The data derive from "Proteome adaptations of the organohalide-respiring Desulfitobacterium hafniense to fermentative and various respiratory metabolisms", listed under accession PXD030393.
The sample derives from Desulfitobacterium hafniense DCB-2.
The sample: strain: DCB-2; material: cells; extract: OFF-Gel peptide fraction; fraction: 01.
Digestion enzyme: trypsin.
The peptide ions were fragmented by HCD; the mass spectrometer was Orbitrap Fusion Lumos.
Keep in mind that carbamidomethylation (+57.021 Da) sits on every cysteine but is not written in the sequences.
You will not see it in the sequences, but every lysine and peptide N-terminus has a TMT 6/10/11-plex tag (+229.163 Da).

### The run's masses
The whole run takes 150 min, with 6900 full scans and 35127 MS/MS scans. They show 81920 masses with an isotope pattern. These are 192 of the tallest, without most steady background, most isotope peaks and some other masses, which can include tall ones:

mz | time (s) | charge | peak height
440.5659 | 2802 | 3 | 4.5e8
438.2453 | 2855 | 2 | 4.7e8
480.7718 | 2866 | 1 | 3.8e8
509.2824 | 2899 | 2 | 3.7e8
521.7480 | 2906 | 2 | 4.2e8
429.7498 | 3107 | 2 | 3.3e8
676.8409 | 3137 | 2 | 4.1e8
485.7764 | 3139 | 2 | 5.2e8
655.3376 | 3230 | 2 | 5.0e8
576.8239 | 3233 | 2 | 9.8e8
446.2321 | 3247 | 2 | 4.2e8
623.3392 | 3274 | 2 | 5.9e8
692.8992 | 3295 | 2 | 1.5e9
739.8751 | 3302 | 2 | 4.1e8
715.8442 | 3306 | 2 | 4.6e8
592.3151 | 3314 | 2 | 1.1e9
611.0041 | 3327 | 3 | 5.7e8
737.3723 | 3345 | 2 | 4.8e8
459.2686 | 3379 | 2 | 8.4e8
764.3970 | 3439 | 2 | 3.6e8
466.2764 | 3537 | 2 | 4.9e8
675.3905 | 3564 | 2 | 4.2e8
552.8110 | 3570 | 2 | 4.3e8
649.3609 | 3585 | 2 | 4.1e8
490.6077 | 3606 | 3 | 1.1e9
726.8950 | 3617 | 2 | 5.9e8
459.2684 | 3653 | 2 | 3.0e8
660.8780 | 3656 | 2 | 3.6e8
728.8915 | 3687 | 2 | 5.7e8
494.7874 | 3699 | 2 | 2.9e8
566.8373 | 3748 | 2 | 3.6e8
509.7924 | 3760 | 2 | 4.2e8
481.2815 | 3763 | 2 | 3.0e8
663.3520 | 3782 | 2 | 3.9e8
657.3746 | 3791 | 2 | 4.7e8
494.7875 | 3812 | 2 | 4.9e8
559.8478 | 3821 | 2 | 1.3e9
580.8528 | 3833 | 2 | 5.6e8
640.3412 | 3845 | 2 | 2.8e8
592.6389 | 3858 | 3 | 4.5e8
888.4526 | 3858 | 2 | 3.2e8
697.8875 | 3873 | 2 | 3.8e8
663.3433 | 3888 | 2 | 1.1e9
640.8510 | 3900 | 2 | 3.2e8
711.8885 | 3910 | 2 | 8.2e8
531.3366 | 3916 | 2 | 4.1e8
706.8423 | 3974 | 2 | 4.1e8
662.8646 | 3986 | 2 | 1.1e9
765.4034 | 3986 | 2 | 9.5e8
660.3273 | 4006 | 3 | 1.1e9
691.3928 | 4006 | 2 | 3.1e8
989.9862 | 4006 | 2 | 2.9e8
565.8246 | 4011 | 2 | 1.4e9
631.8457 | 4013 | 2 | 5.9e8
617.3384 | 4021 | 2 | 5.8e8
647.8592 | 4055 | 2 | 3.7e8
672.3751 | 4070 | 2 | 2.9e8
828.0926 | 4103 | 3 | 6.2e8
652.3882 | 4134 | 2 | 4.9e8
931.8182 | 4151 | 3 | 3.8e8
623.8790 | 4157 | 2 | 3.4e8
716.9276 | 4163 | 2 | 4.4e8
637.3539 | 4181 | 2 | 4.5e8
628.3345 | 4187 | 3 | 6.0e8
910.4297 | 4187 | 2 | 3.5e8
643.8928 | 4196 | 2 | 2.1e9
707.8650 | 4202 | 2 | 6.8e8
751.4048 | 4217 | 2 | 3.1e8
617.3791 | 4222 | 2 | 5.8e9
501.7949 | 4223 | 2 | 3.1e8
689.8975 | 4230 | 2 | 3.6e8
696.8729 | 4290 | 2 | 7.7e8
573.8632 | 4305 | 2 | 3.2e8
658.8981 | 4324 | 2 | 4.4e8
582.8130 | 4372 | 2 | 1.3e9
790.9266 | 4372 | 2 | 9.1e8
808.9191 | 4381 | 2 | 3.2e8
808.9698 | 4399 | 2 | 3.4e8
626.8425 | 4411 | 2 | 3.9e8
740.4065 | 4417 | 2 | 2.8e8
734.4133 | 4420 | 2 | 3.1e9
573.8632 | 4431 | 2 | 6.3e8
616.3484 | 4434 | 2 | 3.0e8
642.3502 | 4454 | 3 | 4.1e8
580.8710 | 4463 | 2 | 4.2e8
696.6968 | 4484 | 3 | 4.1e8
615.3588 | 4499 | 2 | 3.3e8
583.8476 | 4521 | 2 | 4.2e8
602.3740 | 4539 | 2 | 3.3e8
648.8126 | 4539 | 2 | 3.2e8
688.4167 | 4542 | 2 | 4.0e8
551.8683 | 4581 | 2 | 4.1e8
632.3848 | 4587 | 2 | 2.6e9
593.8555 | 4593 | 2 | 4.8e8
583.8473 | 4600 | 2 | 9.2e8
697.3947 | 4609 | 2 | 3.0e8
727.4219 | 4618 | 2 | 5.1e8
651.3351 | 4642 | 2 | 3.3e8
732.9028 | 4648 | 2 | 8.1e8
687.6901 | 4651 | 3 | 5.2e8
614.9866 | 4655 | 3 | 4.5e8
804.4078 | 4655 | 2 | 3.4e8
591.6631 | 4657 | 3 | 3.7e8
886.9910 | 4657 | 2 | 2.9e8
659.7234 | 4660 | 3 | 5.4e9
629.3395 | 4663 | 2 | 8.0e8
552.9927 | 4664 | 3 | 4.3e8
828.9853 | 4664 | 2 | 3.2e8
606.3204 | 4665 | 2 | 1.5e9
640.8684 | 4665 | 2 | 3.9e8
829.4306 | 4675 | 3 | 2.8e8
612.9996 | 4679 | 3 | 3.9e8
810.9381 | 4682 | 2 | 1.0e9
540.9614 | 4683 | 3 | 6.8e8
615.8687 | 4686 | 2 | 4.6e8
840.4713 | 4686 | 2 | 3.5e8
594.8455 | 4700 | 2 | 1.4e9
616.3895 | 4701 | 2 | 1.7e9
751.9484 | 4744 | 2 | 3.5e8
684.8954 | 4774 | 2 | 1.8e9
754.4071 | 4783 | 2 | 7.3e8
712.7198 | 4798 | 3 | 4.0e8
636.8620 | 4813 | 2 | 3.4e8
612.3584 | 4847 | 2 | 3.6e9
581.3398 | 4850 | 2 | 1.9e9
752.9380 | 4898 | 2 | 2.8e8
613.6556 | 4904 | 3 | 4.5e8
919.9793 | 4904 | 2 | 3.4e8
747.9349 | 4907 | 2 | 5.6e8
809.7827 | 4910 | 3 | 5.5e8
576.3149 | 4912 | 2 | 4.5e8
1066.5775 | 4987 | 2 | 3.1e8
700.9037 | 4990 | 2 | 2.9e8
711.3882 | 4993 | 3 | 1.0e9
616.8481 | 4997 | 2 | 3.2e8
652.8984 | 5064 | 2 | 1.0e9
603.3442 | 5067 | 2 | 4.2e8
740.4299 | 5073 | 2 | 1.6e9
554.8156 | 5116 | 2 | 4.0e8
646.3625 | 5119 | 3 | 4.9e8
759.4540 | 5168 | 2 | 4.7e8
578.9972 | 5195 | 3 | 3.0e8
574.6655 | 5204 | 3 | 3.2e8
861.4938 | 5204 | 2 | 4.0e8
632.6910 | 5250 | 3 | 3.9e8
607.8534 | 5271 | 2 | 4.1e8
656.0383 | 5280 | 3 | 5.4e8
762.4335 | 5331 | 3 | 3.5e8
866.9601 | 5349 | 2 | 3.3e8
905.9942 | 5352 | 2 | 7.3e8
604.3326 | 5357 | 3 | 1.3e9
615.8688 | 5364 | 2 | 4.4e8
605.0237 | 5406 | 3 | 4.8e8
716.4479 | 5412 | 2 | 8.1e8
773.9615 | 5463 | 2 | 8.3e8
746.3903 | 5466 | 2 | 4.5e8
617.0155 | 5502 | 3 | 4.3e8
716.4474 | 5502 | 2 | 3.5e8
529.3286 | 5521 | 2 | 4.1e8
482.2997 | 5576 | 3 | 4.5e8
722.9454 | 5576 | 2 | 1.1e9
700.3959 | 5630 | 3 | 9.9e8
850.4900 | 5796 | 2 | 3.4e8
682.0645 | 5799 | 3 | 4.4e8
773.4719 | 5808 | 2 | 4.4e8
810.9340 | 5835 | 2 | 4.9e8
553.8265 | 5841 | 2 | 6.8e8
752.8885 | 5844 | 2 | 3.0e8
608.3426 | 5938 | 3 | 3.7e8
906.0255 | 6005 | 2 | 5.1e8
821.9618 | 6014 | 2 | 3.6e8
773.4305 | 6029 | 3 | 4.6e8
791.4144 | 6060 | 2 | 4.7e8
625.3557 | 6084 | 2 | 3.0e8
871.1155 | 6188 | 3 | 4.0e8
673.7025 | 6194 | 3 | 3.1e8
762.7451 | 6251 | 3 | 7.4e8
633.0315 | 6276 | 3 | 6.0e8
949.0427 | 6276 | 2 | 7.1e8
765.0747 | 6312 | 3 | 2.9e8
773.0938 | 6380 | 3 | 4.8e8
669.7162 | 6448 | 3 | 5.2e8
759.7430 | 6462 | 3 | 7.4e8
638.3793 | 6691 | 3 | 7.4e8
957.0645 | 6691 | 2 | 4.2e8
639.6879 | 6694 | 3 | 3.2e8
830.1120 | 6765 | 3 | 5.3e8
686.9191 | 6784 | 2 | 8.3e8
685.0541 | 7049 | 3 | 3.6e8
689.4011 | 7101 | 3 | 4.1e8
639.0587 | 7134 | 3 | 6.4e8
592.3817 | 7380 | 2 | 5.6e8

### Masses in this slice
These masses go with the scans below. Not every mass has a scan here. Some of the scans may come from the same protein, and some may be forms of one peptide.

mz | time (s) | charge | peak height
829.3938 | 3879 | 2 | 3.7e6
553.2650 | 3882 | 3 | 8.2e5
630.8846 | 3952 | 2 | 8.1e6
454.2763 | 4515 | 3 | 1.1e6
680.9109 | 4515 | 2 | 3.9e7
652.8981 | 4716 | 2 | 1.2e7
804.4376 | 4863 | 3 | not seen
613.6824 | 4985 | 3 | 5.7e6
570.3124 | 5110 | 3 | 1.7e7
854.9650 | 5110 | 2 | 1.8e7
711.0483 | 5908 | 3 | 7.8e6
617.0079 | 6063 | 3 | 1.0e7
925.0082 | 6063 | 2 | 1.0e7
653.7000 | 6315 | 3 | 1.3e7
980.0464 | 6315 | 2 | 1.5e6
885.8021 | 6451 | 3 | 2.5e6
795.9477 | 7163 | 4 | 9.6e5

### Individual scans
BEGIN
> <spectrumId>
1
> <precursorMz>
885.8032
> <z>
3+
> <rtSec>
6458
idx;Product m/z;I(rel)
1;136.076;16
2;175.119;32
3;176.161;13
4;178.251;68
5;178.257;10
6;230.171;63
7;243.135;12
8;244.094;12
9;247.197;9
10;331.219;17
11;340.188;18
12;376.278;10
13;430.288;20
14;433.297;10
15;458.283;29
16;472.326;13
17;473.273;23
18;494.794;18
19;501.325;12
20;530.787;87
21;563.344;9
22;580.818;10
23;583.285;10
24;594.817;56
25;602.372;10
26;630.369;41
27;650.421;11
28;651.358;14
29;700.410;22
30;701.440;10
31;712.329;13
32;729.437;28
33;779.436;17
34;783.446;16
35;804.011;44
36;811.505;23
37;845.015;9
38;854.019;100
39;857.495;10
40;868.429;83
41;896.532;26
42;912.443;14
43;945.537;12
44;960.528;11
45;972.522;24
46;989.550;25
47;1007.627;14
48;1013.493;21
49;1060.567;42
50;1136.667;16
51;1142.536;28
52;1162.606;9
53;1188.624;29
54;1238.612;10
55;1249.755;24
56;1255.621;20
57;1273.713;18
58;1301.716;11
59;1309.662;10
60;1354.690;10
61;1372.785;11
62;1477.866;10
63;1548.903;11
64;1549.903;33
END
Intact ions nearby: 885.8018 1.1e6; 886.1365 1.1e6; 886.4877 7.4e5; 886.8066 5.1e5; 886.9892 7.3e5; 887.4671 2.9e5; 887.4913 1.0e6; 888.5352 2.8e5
Best hit: RPALYDDQLVIETSLESFSSR (0.99)
Peaks accounted for: immonium Y (136.076), y1 (175.119), whole tag (230.171), b6++ (473.273), b7++ (530.787), y5 (583.285), b8++ (594.817), b4-NH3 (650.421), b9++ (651.358), y6 (712.329), y8 (912.443), b6 (945.537), y9 (1013.493), b7 (1060.567), y10 (1142.536), b8 (1188.624), y11 (1255.621), a9 (1273.713), b9 (1301.716), y12 (1354.690)

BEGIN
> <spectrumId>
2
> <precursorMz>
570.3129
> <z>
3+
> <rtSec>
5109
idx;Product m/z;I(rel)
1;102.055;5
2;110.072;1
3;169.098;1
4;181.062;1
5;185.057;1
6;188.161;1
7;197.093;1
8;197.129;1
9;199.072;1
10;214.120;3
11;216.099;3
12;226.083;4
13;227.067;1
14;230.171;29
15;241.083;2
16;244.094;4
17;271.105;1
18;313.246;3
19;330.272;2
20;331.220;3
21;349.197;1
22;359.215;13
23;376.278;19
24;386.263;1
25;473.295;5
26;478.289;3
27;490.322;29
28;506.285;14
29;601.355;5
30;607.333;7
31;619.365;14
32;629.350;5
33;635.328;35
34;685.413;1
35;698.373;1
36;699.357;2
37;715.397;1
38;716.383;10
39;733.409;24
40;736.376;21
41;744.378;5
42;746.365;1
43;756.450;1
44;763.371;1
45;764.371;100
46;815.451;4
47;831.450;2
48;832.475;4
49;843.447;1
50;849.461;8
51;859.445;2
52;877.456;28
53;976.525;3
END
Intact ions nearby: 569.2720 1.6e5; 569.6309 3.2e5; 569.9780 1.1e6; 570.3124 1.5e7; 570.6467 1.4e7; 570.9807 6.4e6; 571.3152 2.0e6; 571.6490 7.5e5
Best hit: EFEEIVNENK (0.99)
Peaks accounted for: immonium E (102.055), VN internal (214.120), NE-CO internal (216.099), NE-H2O internal (226.083), whole tag (230.171), NE internal (244.094), a1 (331.220), b1 (359.215), y1 (376.278), y2-NH3 (473.295), a2 (478.289), y2 (490.322), b2 (506.285), y3-H2O (601.355), a3 (607.333), y3 (619.365), b3 (635.328), y4-H2O (715.397), y4-NH3 (716.383), y4 (733.409), a4 (736.376), b4-H2O (746.365), b4 (764.371), y5-NH3 (815.451), y5 (832.475), a5 (849.461), b5-H2O (859.445), b5 (877.456), b6 (976.525)

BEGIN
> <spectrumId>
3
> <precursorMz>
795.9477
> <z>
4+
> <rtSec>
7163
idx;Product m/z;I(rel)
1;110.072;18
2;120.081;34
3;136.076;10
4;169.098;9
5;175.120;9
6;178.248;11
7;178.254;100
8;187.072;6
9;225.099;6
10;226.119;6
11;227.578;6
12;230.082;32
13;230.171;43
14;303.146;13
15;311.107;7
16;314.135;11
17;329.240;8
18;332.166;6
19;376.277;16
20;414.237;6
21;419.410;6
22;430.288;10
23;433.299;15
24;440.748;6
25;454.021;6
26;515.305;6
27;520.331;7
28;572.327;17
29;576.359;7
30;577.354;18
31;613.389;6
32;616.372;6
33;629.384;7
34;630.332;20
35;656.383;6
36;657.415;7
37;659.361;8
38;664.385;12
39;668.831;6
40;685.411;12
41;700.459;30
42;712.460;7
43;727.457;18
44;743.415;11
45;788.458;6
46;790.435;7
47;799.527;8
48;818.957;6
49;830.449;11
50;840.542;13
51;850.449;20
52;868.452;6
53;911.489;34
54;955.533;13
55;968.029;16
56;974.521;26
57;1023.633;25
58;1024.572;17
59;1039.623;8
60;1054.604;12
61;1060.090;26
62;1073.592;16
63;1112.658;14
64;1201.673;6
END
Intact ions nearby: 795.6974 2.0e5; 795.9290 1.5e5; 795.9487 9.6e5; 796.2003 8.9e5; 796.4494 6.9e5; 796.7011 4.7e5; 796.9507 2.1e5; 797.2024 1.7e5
Best hit: AVDDISFSVDKGEILAIVGESGSGK (0.99)
Peaks accounted for: immonium F (120.081), whole tag (230.171), y1 (376.277), y2 (433.299), b3 (515.305), y3 (520.331), y4 (577.354), VDKG internal (629.384), b4 (630.332), KGEI internal (657.415), DKGE internal (659.361), y5 (664.385), b5 (743.415), b6 (830.449), y7 (850.449), b13++ (911.489), b14++ (968.029), b15++ (1024.572), b16++ (1060.090)

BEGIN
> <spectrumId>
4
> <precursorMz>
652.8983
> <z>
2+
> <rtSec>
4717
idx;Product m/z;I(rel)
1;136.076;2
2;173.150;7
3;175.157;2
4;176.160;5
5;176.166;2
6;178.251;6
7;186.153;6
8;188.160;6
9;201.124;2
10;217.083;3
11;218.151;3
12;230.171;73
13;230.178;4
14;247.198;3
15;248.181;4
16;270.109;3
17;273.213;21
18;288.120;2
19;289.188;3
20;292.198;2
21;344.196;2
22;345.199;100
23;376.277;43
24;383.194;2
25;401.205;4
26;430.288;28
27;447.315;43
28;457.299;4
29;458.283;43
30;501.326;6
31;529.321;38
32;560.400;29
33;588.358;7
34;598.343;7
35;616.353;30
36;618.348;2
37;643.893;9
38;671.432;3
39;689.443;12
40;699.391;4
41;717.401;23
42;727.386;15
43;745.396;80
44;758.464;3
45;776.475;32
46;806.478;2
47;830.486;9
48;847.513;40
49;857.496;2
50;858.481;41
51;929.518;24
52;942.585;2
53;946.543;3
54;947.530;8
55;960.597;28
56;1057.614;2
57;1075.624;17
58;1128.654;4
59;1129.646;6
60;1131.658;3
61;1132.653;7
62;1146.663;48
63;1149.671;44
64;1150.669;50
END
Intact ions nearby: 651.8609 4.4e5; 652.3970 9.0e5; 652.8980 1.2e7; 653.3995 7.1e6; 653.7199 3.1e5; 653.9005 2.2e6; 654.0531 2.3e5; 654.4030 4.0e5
Best hit: DIASEIAK (0.99)
Peaks accounted for: SE internal (217.083), whole tag (230.171), ASE-H2O internal (270.109), ASE internal (288.120), b1 (345.199), y1 (376.277), IASE internal (401.205), a2 (430.288), y2 (447.315), b2 (458.283), a3 (501.326), b3 (529.321), y3 (560.400), a4 (588.358), b4-H2O (598.343), b4 (616.353), precursor-H2O++ (643.893), y4-H2O (671.432), y4 (689.443), a5 (717.401), b5-H2O (727.386), b5 (745.396), y5-H2O (758.464), y5 (776.475), y6-NH3 (830.486), y6 (847.513), b6 (858.481), b7 (929.518), y7-H2O (942.585), y7 (960.597)

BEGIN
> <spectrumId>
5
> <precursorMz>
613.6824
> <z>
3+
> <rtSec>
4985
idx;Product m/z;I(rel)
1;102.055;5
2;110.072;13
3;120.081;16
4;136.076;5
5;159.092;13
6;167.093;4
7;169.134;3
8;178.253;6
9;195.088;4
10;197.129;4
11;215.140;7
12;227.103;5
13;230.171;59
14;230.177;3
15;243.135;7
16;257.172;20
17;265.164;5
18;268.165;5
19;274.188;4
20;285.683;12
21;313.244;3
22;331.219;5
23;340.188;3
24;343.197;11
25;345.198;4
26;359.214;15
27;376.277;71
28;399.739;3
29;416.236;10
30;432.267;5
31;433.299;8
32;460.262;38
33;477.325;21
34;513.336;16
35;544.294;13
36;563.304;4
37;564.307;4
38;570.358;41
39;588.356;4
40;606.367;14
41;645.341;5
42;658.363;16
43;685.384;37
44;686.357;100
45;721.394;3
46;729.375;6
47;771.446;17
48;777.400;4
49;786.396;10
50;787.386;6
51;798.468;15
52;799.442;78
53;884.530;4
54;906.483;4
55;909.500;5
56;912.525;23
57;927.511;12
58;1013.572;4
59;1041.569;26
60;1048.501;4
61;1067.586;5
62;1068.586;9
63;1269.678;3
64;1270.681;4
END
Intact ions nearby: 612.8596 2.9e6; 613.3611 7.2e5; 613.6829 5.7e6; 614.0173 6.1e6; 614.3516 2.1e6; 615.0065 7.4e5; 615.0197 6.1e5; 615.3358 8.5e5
Best hit: ETPELLEIDGHK (0.99)
Peaks accounted for: immonium E (102.055), immonium H (110.072), GH-CO internal (167.093), GH internal (195.088), EL-CO internal (215.140), PE internal (227.103), whole tag (230.171), EL internal (243.135), y2++ (257.172), y3++ (285.683), a1 (331.219), PEL internal (340.188), y4++ (343.197), b1 (359.214), y1 (376.277), y5++ (399.739), a2 (432.267), b2 (460.262), y2 (513.336), y3 (570.358), a4 (658.363), y4 (685.384), b4 (686.357), a5 (771.446), y5 (798.468), b5 (799.442), a6 (884.530), y6-H2O (909.500), b6 (912.525), y6 (927.511), a7 (1013.572), b7 (1041.569), b9 (1269.678), b9 13C (1270.681)

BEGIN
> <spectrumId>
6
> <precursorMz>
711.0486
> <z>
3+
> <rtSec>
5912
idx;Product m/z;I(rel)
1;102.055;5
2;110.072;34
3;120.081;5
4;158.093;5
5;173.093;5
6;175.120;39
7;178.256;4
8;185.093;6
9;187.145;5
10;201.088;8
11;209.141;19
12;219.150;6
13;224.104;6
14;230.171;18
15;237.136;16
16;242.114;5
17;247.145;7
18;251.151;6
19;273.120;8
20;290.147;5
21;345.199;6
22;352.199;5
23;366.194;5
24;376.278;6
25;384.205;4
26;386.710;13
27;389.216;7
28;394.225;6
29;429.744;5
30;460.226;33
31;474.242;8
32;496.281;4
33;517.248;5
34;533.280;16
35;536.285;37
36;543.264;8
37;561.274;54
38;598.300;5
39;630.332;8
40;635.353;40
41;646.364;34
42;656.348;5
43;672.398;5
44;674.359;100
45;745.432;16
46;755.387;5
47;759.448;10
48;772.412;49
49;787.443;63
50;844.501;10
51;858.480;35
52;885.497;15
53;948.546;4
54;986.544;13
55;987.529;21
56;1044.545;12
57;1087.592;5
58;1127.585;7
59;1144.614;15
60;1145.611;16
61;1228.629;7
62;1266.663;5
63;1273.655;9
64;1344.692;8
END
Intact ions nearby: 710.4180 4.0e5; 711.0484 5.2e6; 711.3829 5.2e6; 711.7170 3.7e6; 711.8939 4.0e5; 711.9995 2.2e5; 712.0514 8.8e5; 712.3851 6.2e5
Best hit: DDTLLAEGTTIHVFVDR (0.99)
Peaks accounted for: immonium E (102.055), immonium H (110.072), immonium F (120.081), y1-NH3 (158.093), AE-CO internal (173.093), y1 (175.120), AE internal (201.088), HV-CO internal (209.141), VF-CO internal (219.150), whole tag (230.171), HV internal (237.136), VF internal (247.145), IH internal (251.151), y2-NH3 (273.120), y2 (290.147), b1 (345.199), TIH internal (352.199), HVF internal (384.205), y6++ (386.710), y3 (389.216), b2 (460.226), a3 (533.280), y4 (536.285), b3-H2O (543.264), b3 (561.274), y5 (635.353), a4 (646.364), b4-H2O (656.348), b4 (674.359), y6-NH3 (755.387), a5 (759.448), y6 (772.412), b5 (787.443), b6 (858.480), y7 (885.497), y8 (986.544), b7 (987.529), b8 (1044.545), y9 (1087.592), b9-H2O (1127.585), y10 (1144.614), y10 13C (1145.611), b10-H2O (1228.629), y11 (1273.655), y12 (1344.692)

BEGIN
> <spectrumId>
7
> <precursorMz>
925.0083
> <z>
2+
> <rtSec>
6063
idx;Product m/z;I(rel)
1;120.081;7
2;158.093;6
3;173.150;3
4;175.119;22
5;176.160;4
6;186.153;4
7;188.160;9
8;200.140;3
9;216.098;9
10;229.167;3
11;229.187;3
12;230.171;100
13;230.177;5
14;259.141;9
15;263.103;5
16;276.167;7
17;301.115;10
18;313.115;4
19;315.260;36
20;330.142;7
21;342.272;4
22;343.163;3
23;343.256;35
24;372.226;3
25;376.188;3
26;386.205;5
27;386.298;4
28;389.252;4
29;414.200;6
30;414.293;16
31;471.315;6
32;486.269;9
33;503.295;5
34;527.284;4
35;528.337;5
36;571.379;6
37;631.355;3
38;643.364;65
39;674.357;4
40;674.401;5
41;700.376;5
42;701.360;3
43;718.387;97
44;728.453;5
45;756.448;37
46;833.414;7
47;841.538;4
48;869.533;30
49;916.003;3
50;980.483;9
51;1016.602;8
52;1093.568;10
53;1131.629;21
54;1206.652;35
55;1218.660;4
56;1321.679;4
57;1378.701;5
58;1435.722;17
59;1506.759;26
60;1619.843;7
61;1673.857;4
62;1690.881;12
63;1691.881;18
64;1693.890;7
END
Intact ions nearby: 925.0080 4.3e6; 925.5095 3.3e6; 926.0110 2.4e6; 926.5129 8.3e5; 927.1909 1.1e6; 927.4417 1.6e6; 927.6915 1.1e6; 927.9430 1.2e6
Best hit: IAGGDILFDSQNLTR (0.99)
Peaks accounted for: immonium F (120.081), y1-NH3 (158.093), y1 (175.119), SQ internal (216.098), whole tag (230.171), y2-NH3 (259.141), FD internal (263.103), y2 (276.167), AGGD internal (301.115), a1 (315.260), SQN internal (330.142), GGDI internal (343.163), b1 (343.256), y3-NH3 (372.226), LFD internal (376.188), a2 (386.298), y3 (389.252), b2 (414.293), b3 (471.315), y4-NH3 (486.269), y4 (503.295), b4 (528.337), y5 (631.355), b5 (643.364), y6-H2O (700.376), y6-NH3 (701.360), y6 (718.387), a6 (728.453), b6 (756.448), y7 (833.414), a7 (841.538), b7 (869.533), precursor-H2O++ (916.003), y8 (980.483), b8 (1016.602), y9 (1093.568), b9 (1131.629), y10 (1206.652), b10 (1218.660), y11 (1321.679), y12 (1378.701), y13 (1435.722), y14 (1506.759)

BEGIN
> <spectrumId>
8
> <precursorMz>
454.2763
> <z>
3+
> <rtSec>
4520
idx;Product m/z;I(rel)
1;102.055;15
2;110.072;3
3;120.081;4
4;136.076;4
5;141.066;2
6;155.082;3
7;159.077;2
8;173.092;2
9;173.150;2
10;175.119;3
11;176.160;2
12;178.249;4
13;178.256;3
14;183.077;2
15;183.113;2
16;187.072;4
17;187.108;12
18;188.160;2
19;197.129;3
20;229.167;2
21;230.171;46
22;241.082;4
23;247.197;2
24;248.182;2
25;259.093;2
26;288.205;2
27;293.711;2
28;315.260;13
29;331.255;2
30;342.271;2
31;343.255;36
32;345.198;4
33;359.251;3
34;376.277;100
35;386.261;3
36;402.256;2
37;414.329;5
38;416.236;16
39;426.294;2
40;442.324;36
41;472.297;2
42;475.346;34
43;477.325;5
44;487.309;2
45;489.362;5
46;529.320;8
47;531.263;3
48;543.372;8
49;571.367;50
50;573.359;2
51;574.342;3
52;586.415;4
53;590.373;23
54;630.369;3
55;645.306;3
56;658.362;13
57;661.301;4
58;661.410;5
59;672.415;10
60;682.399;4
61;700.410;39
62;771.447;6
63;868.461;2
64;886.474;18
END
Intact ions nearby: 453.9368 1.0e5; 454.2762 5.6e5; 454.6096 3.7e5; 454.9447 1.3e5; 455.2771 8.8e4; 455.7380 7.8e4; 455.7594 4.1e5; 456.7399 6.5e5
Best hit: IVEEADVK (0.99)
Peaks accounted for: immonium E (102.055), AD-CO internal (159.077), AD internal (187.072), whole tag (230.171), EE-H2O internal (241.082), EE internal (259.093), a1 (315.260), b1 (343.255), y1-NH3 (359.251), y1 (376.277), a2 (414.329), b2 (442.324), y2 (475.346), a3 (543.372), b3 (571.367), y3 (590.373), y4 (661.410), a4 (672.415), b4-H2O (682.399), b4 (700.410), b5 (771.447), b6-H2O (868.461), b6 (886.474)

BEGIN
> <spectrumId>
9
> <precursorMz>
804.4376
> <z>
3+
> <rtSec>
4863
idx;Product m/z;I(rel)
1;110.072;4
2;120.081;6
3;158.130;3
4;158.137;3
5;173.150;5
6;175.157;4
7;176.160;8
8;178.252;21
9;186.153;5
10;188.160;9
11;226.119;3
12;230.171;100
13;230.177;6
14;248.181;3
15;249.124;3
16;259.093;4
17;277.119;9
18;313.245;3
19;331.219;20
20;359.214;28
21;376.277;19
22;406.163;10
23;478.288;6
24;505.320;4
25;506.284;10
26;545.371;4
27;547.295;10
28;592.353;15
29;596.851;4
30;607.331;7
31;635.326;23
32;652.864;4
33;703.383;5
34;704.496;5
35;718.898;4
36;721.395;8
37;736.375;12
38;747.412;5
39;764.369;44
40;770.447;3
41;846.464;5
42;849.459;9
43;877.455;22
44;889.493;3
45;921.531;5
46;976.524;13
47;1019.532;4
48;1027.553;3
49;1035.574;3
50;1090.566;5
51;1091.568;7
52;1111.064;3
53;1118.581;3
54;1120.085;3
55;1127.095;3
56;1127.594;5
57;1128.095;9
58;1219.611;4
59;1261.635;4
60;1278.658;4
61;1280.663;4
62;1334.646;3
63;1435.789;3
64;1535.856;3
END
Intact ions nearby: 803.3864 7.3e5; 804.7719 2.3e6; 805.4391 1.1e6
Against scan 2, the neutral mass is about 702.37 Da heavier. The peaks in common include scan 2's b1, b2, b3, b4, b5, b6 and y1. Moved by the same mass: scan 2's y4 to 1435.789 (y8 here).
Best hit: EFEEIVNENKESEK (0.99)
Peaks accounted for: immonium F (120.081), whole tag (230.171), FE-CO internal (249.124), EE internal (259.093), FE internal (277.119), a1 (331.219), b1 (359.214), y1 (376.277), FEE internal (406.163), a2 (478.288), y2 (505.320), b2 (506.284), y3 (592.353), y6++ (596.851), a3 (607.331), b3 (635.326), y7-NH3++ (652.864), y4-H2O (703.383), y4 (721.395), a4 (736.375), b4 (764.369), a5 (849.459), b5 (877.455), b6 (976.524), b7 (1090.566), b7 13C (1091.568), b8 (1219.611), y8 (1435.789)

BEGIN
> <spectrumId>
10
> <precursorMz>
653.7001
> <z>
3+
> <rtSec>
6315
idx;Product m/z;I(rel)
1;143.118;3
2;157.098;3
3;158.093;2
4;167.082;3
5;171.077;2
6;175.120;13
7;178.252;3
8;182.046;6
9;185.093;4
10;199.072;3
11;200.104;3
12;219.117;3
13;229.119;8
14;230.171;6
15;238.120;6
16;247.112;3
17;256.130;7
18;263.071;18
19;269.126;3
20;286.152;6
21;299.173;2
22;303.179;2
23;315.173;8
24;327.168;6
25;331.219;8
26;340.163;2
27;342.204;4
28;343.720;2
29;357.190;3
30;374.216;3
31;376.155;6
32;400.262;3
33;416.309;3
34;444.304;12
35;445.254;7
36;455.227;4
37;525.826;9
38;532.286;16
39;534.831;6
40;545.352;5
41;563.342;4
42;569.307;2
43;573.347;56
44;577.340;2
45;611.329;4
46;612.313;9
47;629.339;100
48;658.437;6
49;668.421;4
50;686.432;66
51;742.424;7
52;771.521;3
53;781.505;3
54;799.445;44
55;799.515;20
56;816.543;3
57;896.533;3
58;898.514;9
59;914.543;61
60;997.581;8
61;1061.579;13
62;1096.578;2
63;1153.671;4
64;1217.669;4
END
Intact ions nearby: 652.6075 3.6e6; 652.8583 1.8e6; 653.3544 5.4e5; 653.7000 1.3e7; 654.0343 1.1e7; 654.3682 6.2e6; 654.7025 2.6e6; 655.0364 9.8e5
Best hit: TIELLDM(+15.99)VGIPSAAQR (0.99)
Peaks accounted for: VG internal (157.098), y1-NH3 (158.093), PS-H2O internal (167.082), y1 (175.120), PS internal (185.093), AQ internal (200.104), M(+15.99)V-CO internal (219.117), LD internal (229.119), whole tag (230.171), PSA-H2O internal (238.120), M(+15.99)V internal (247.112), PSA internal (256.130), DM(+15.99) internal (263.071), y2-NH3 (286.152), y2 (303.179), y6++ (315.173), PSAA internal (327.168), b1 (331.219), LLD internal (342.204), y3-NH3 (357.190), y3 (374.216), LDM(+15.99) internal (376.155), a2 (416.309), b2 (444.304), y4 (445.254), PSAAQ internal (455.227), y5 (532.286), a3 (545.352), b3 (573.347), y6-H2O (611.329), y6-NH3 (612.313), y6 (629.339), a4 (658.437), b4-H2O (668.421), b4 (686.432), y7 (742.424), a5 (771.521), b5-H2O (781.505), y8 (799.445), b5 (799.515), b6-H2O (896.533), y9 (898.514), b6 (914.543), b7-CH4SO (997.581), b7 (1061.579), y11-CH4SO (1096.578), b9-CH4SO (1153.671), b9 (1217.669)

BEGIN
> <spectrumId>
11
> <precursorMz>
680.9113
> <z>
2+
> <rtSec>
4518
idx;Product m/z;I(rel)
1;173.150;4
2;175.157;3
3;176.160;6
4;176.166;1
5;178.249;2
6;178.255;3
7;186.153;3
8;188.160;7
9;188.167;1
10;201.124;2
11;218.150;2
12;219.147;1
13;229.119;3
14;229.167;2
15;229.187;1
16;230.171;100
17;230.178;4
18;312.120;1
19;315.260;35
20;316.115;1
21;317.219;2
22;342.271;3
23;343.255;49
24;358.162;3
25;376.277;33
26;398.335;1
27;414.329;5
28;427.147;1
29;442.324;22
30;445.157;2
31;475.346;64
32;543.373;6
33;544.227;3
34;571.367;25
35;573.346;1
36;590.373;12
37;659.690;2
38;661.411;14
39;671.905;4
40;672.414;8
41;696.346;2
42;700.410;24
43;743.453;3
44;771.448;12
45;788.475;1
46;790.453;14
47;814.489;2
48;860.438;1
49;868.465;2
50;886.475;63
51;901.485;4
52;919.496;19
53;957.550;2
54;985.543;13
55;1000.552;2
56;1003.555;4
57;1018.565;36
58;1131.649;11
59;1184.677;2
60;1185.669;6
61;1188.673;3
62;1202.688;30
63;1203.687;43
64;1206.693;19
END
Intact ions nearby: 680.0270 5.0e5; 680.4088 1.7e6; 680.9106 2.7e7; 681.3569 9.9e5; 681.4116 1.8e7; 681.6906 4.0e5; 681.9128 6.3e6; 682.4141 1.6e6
The same neutral mass as scan 8, in a different charge state and at about the same time. Recurring here: scan 8's b3, b4, b5, b6, y1, y2, y3 and y4.
Best hit: IVEEADVK (0.99)
Peaks accounted for: VE-CO internal (201.124), VE internal (229.119), whole tag (230.171), a1 (315.260), EAD internal (316.115), b1 (343.255), VEE internal (358.162), y1 (376.277), a2 (414.329), b2 (442.324), EEAD internal (445.157), y2 (475.346), a3 (543.373), b3 (571.367), y3-NH3 (573.346), y3 (590.373), y4 (661.411), precursor-H2O++ (671.905), a4 (672.414), b4 (700.410), a5 (743.453), b5 (771.448), y5 (790.453), b6-H2O (868.465), b6 (886.475), y6-H2O (901.485), y6 (919.496), a7 (957.550), b7 (985.543), y7-H2O (1000.552), y7 (1018.565)

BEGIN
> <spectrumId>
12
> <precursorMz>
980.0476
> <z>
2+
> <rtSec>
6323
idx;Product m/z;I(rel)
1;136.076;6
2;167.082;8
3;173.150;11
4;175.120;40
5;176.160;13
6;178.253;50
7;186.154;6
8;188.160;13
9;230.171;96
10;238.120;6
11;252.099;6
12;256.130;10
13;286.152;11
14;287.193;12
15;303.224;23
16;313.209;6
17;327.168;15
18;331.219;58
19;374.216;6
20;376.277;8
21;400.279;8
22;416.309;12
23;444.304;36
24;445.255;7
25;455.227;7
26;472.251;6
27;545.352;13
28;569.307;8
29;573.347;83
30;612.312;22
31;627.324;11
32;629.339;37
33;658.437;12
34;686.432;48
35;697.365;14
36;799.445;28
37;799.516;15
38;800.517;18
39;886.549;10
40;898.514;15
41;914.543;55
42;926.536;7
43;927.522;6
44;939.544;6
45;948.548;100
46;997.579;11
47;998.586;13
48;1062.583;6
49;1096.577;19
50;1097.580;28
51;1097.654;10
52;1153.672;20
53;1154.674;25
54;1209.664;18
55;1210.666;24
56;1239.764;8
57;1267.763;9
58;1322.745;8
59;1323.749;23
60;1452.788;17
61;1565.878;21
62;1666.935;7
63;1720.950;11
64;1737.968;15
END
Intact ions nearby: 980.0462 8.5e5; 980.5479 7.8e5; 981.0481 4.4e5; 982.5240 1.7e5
Same neutral mass as scan 10, in a different charge state and at about the same time. Recurring here: scan 10's b5, b6, y1, y3, y4, y6, y8 and y9.
Best hit: TIELLDM(+15.99)VGIPSAAQR (0.99)
Peaks accounted for: y1 (175.120), whole tag (230.171), PSA-H2O internal (238.120), PSA internal (256.130), y2-NH3 (286.152), a1 (303.224), PSAA internal (327.168), b1 (331.219), y3 (374.216), a2 (416.309), b2 (444.304), y4 (445.255), PSAAQ internal (455.227), a3 (545.352), b3 (573.347), y6-NH3 (612.312), y6 (629.339), a4 (658.437), b4 (686.432), y8 (799.445), b5 (799.516), a6 (886.549), y9 (898.514), b6 (914.543), b7-CH4SO (997.579), b7-CH4SO 13C (998.586), y11-CH4SO (1096.577), b9-CH4SO (1153.672), b9-CH4SO 13C (1154.674), y12-CH4SO (1209.664), y12-CH4SO 13C (1210.666), y13-CH4SO (1322.745)

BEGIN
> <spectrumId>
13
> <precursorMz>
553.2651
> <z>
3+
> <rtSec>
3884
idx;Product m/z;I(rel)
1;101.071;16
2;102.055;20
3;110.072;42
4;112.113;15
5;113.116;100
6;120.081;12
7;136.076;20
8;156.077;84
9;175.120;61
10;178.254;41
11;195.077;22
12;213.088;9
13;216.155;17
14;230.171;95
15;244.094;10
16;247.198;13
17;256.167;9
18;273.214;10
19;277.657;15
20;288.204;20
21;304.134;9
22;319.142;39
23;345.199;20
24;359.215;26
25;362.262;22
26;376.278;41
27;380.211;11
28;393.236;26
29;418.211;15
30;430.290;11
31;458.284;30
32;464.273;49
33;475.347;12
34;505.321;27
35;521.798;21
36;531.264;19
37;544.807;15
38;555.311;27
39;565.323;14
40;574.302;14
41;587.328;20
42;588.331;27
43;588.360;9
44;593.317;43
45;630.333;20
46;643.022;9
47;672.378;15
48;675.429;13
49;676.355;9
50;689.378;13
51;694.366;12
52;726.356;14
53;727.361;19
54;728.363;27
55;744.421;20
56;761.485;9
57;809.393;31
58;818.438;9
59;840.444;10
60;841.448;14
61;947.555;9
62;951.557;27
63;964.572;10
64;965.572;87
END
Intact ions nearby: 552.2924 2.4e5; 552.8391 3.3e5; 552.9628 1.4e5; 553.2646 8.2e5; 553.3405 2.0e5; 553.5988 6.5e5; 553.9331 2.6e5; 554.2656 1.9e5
Best hit: YAETDQM(+15.99)GVVYH (0.99)
Peaks accounted for: immonium Q (101.071), immonium E (102.055), immonium H (110.072), immonium Y (136.076), y1 (156.077), whole tag (230.171), GVV internal (256.167), M(+15.99)GV internal (304.134), y2 (319.142), b1 (393.236), y3 (418.211), b2 (464.273), a3 (565.323), y5 (574.302), b3 (593.317), b4-H2O (676.355), b4 (694.366), b5 (809.393)

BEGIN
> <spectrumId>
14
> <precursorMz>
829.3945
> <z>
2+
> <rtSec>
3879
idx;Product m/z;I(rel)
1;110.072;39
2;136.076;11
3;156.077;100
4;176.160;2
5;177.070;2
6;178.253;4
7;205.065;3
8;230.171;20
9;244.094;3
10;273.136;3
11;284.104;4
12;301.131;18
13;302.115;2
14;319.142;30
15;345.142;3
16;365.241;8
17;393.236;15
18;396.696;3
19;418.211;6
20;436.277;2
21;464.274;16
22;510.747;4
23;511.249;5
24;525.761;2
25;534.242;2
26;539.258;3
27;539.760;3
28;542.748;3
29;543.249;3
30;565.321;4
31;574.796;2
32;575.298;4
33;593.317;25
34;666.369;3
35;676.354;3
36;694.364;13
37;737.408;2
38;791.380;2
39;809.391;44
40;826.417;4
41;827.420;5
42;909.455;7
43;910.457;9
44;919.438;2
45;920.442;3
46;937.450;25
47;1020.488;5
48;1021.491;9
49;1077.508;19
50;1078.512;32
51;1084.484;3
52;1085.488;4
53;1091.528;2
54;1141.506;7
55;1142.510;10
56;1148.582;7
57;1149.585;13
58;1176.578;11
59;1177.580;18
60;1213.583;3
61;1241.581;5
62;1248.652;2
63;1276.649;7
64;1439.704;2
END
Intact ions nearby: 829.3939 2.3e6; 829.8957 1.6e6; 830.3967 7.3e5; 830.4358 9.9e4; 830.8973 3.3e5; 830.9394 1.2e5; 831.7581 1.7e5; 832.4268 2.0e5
Same neutral mass as scan 13, in a different charge state and at about the same time. The peaks in common include that scan's b1, b2, b3, b4, b5, y1, y2 and y3.
Best hit: YAETDQM(+15.99)GVVYH (0.99)
Peaks accounted for: immonium H (110.072), immonium Y (136.076), y1 (156.077), M(+15.99)G-CO internal (177.070), M(+15.99)G internal (205.065), whole tag (230.171), DQ internal (244.094), y2-H2O (301.131), y2 (319.142), TDQ internal (345.142), a1 (365.241), b1 (393.236), y3 (418.211), a2 (436.277), b2 (464.274), a3 (565.321), b3 (593.317), a4 (666.369), b4-H2O (676.354), b4 (694.364), b5-H2O (791.380), b5 (809.391), a6 (909.455), b6-H2O (919.438), b6-H2O 13C (920.442), b6 (937.450), b7-CH4SO (1020.488), b8-CH4SO (1077.508), b7 (1084.484), b8 (1141.506), b8 13C (1142.510), b9-CH4SO (1176.578)

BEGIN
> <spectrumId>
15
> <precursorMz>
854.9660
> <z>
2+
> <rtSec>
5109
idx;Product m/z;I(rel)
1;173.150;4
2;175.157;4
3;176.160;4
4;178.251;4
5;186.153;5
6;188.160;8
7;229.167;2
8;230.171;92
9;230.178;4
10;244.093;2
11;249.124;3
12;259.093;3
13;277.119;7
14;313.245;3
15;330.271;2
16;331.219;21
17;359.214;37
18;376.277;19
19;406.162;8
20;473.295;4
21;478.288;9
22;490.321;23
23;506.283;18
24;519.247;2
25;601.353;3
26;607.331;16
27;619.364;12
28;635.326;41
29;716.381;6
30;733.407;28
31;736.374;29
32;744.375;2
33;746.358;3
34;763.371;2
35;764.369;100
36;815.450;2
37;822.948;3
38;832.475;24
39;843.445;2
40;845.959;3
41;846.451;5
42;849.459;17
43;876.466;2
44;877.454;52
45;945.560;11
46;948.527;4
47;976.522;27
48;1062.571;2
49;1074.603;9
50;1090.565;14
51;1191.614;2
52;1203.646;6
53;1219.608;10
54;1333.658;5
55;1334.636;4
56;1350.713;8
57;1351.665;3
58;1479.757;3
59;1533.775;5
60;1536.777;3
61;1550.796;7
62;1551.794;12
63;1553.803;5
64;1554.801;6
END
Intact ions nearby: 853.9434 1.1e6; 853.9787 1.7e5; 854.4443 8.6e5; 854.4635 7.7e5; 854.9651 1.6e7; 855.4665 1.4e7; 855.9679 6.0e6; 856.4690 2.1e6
Same neutral mass as scan 2, in a different charge state and at about the same time. Shared peaks include that scan's b4, b5, b6, y1, y2, y3, y4 and y5.
Best hit: EFEEIVNENK (0.99)
Peaks accounted for: whole tag (230.171), NE internal (244.093), FE-CO internal (249.124), EE internal (259.093), FE internal (277.119), a1 (331.219), b1 (359.214), y1 (376.277), FEE internal (406.162), y2-NH3 (473.295), a2 (478.288), y2 (490.321), b2 (506.283), FEEI internal (519.247), y3-H2O (601.353), a3 (607.331), y3 (619.364), b3 (635.326), y4-NH3 (716.381), y4 (733.407), a4 (736.374), b4-H2O (746.358), b4 (764.369), y5-NH3 (815.450), y5 (832.475), precursor-H2O++ (845.959), precursor-NH3++ (846.451), a5 (849.459), b5 (877.454), y6 (945.560), a6 (948.527), b6 (976.522), a7 (1062.571), y7 (1074.603), b7 (1090.565), a8 (1191.614), y8 (1203.646), b8 (1219.608), b9 (1333.658), y9 (1350.713)

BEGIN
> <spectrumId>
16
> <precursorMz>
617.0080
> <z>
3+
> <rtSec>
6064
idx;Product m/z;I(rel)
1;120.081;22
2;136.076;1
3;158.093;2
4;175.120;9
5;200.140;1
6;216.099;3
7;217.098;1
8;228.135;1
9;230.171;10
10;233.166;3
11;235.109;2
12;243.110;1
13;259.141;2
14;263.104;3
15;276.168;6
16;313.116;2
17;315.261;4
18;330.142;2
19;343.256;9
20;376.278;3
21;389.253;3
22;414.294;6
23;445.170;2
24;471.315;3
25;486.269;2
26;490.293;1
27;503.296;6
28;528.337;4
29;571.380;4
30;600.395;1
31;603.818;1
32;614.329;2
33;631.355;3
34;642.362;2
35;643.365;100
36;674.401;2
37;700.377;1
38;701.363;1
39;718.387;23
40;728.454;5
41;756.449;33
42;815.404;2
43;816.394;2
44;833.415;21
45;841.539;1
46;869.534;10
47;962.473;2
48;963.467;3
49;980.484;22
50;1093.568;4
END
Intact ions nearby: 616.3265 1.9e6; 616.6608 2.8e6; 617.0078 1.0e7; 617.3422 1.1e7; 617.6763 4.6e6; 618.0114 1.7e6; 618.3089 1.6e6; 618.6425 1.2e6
Same neutral mass as scan 7, at another charge and at about the same time. Shared peaks include scan 7's y2, y3, y4, y5, y6, y7, y8 and y9.
Best hit: IAGGDILFDSQNLTR (0.99)
Peaks accounted for: immonium F (120.081), y1-NH3 (158.093), y1 (175.120), NL-CO internal (200.140), SQ internal (216.099), NL internal (228.135), whole tag (230.171), FD-CO internal (235.109), QN internal (243.110), y2-NH3 (259.141), FD internal (263.104), y2 (276.168), a1 (315.261), SQN internal (330.142), b1 (343.256), y3 (389.253), b2 (414.294), DSQN internal (445.170), b3 (471.315), y4-NH3 (486.269), y4 (503.296), b4 (528.337), y5-NH3 (614.329), y5 (631.355), b5 (643.365), y6-H2O (700.377), y6-NH3 (701.363), y6 (718.387), a6 (728.454), b6 (756.449), y7-H2O (815.404), y7-NH3 (816.394), y7 (833.415), a7 (841.539), b7 (869.534), y8-H2O (962.473), y8 (980.484), y9 (1093.568)

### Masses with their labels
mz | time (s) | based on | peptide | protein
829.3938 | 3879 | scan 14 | YAETDQM(+15.99)GVVYH | Thioesterase superfamily protein (B8FWG2)
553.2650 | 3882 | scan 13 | YAETDQM(+15.99)GVVYH | Thioesterase superfamily protein (B8FWG2)
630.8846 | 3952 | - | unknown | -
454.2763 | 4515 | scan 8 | IVEEADVK | Oligopeptide/dipeptide ABC transporter, ATPase subunit (B8G200)
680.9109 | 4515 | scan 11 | IVEEADVK | Oligopeptide/dipeptide ABC transporter, ATPase subunit (B8G200)
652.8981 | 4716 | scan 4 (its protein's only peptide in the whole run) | DIASEIAK | Sulfur relay protein, TusE/DsrC/DsvC family (B8FX30) (rests on one peptide)
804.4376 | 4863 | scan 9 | EFEEIVNENKESEK | Thioesterase superfamily protein (B8FWG2)
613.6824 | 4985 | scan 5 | ETPELLEIDGHK | Oligopeptide/dipeptide ABC transporter, ATPase subunit (B8G200)
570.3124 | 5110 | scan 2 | EFEEIVNENK | Thioesterase superfamily protein (B8FWG2)
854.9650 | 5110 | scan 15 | EFEEIVNENK | Thioesterase superfamily protein (B8FWG2)
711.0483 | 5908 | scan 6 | DDTLLAEGTTIHVFVDR | Thioesterase superfamily protein (B8FWG2)
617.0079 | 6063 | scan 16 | IAGGDILFDSQNLTR | Oligopeptide/dipeptide ABC transporter, ATPase subunit (B8G200)
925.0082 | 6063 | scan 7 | IAGGDILFDSQNLTR | Oligopeptide/dipeptide ABC transporter, ATPase subunit (B8G200)
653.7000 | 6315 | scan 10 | TIELLDM(+15.99)VGIPSAAQR | Oligopeptide/dipeptide ABC transporter, ATPase subunit (B8G200)
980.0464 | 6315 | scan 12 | TIELLDM(+15.99)VGIPSAAQR | Oligopeptide/dipeptide ABC transporter, ATPase subunit (B8G200)
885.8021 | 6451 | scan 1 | RPALYDDQLVIETSLESFSSR | Thioesterase superfamily protein (B8FWG2)
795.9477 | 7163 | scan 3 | AVDDISFSVDKGEILAIVGESGSGK | Oligopeptide/dipeptide ABC transporter, ATPase subunit (B8G200)

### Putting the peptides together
- Scans 1, 2, 6, 9, 13, 14 and 15: 5 peptides of Thioesterase superfamily protein (Dhaf_2748, B8FWG2). These scans cover residues 13-24, 67-87, 98-114 and 129-142 of its 149 residues.
- Scans 3, 5, 7, 8, 10, 11, 12 and 16: 5 peptides of Oligopeptide/dipeptide ABC transporter, ATPase subunit (Dhaf_0456, B8G200). These scans cover residues 21-45, 62-76, 130-145, 231-238 and 300-311 of its 332 residues.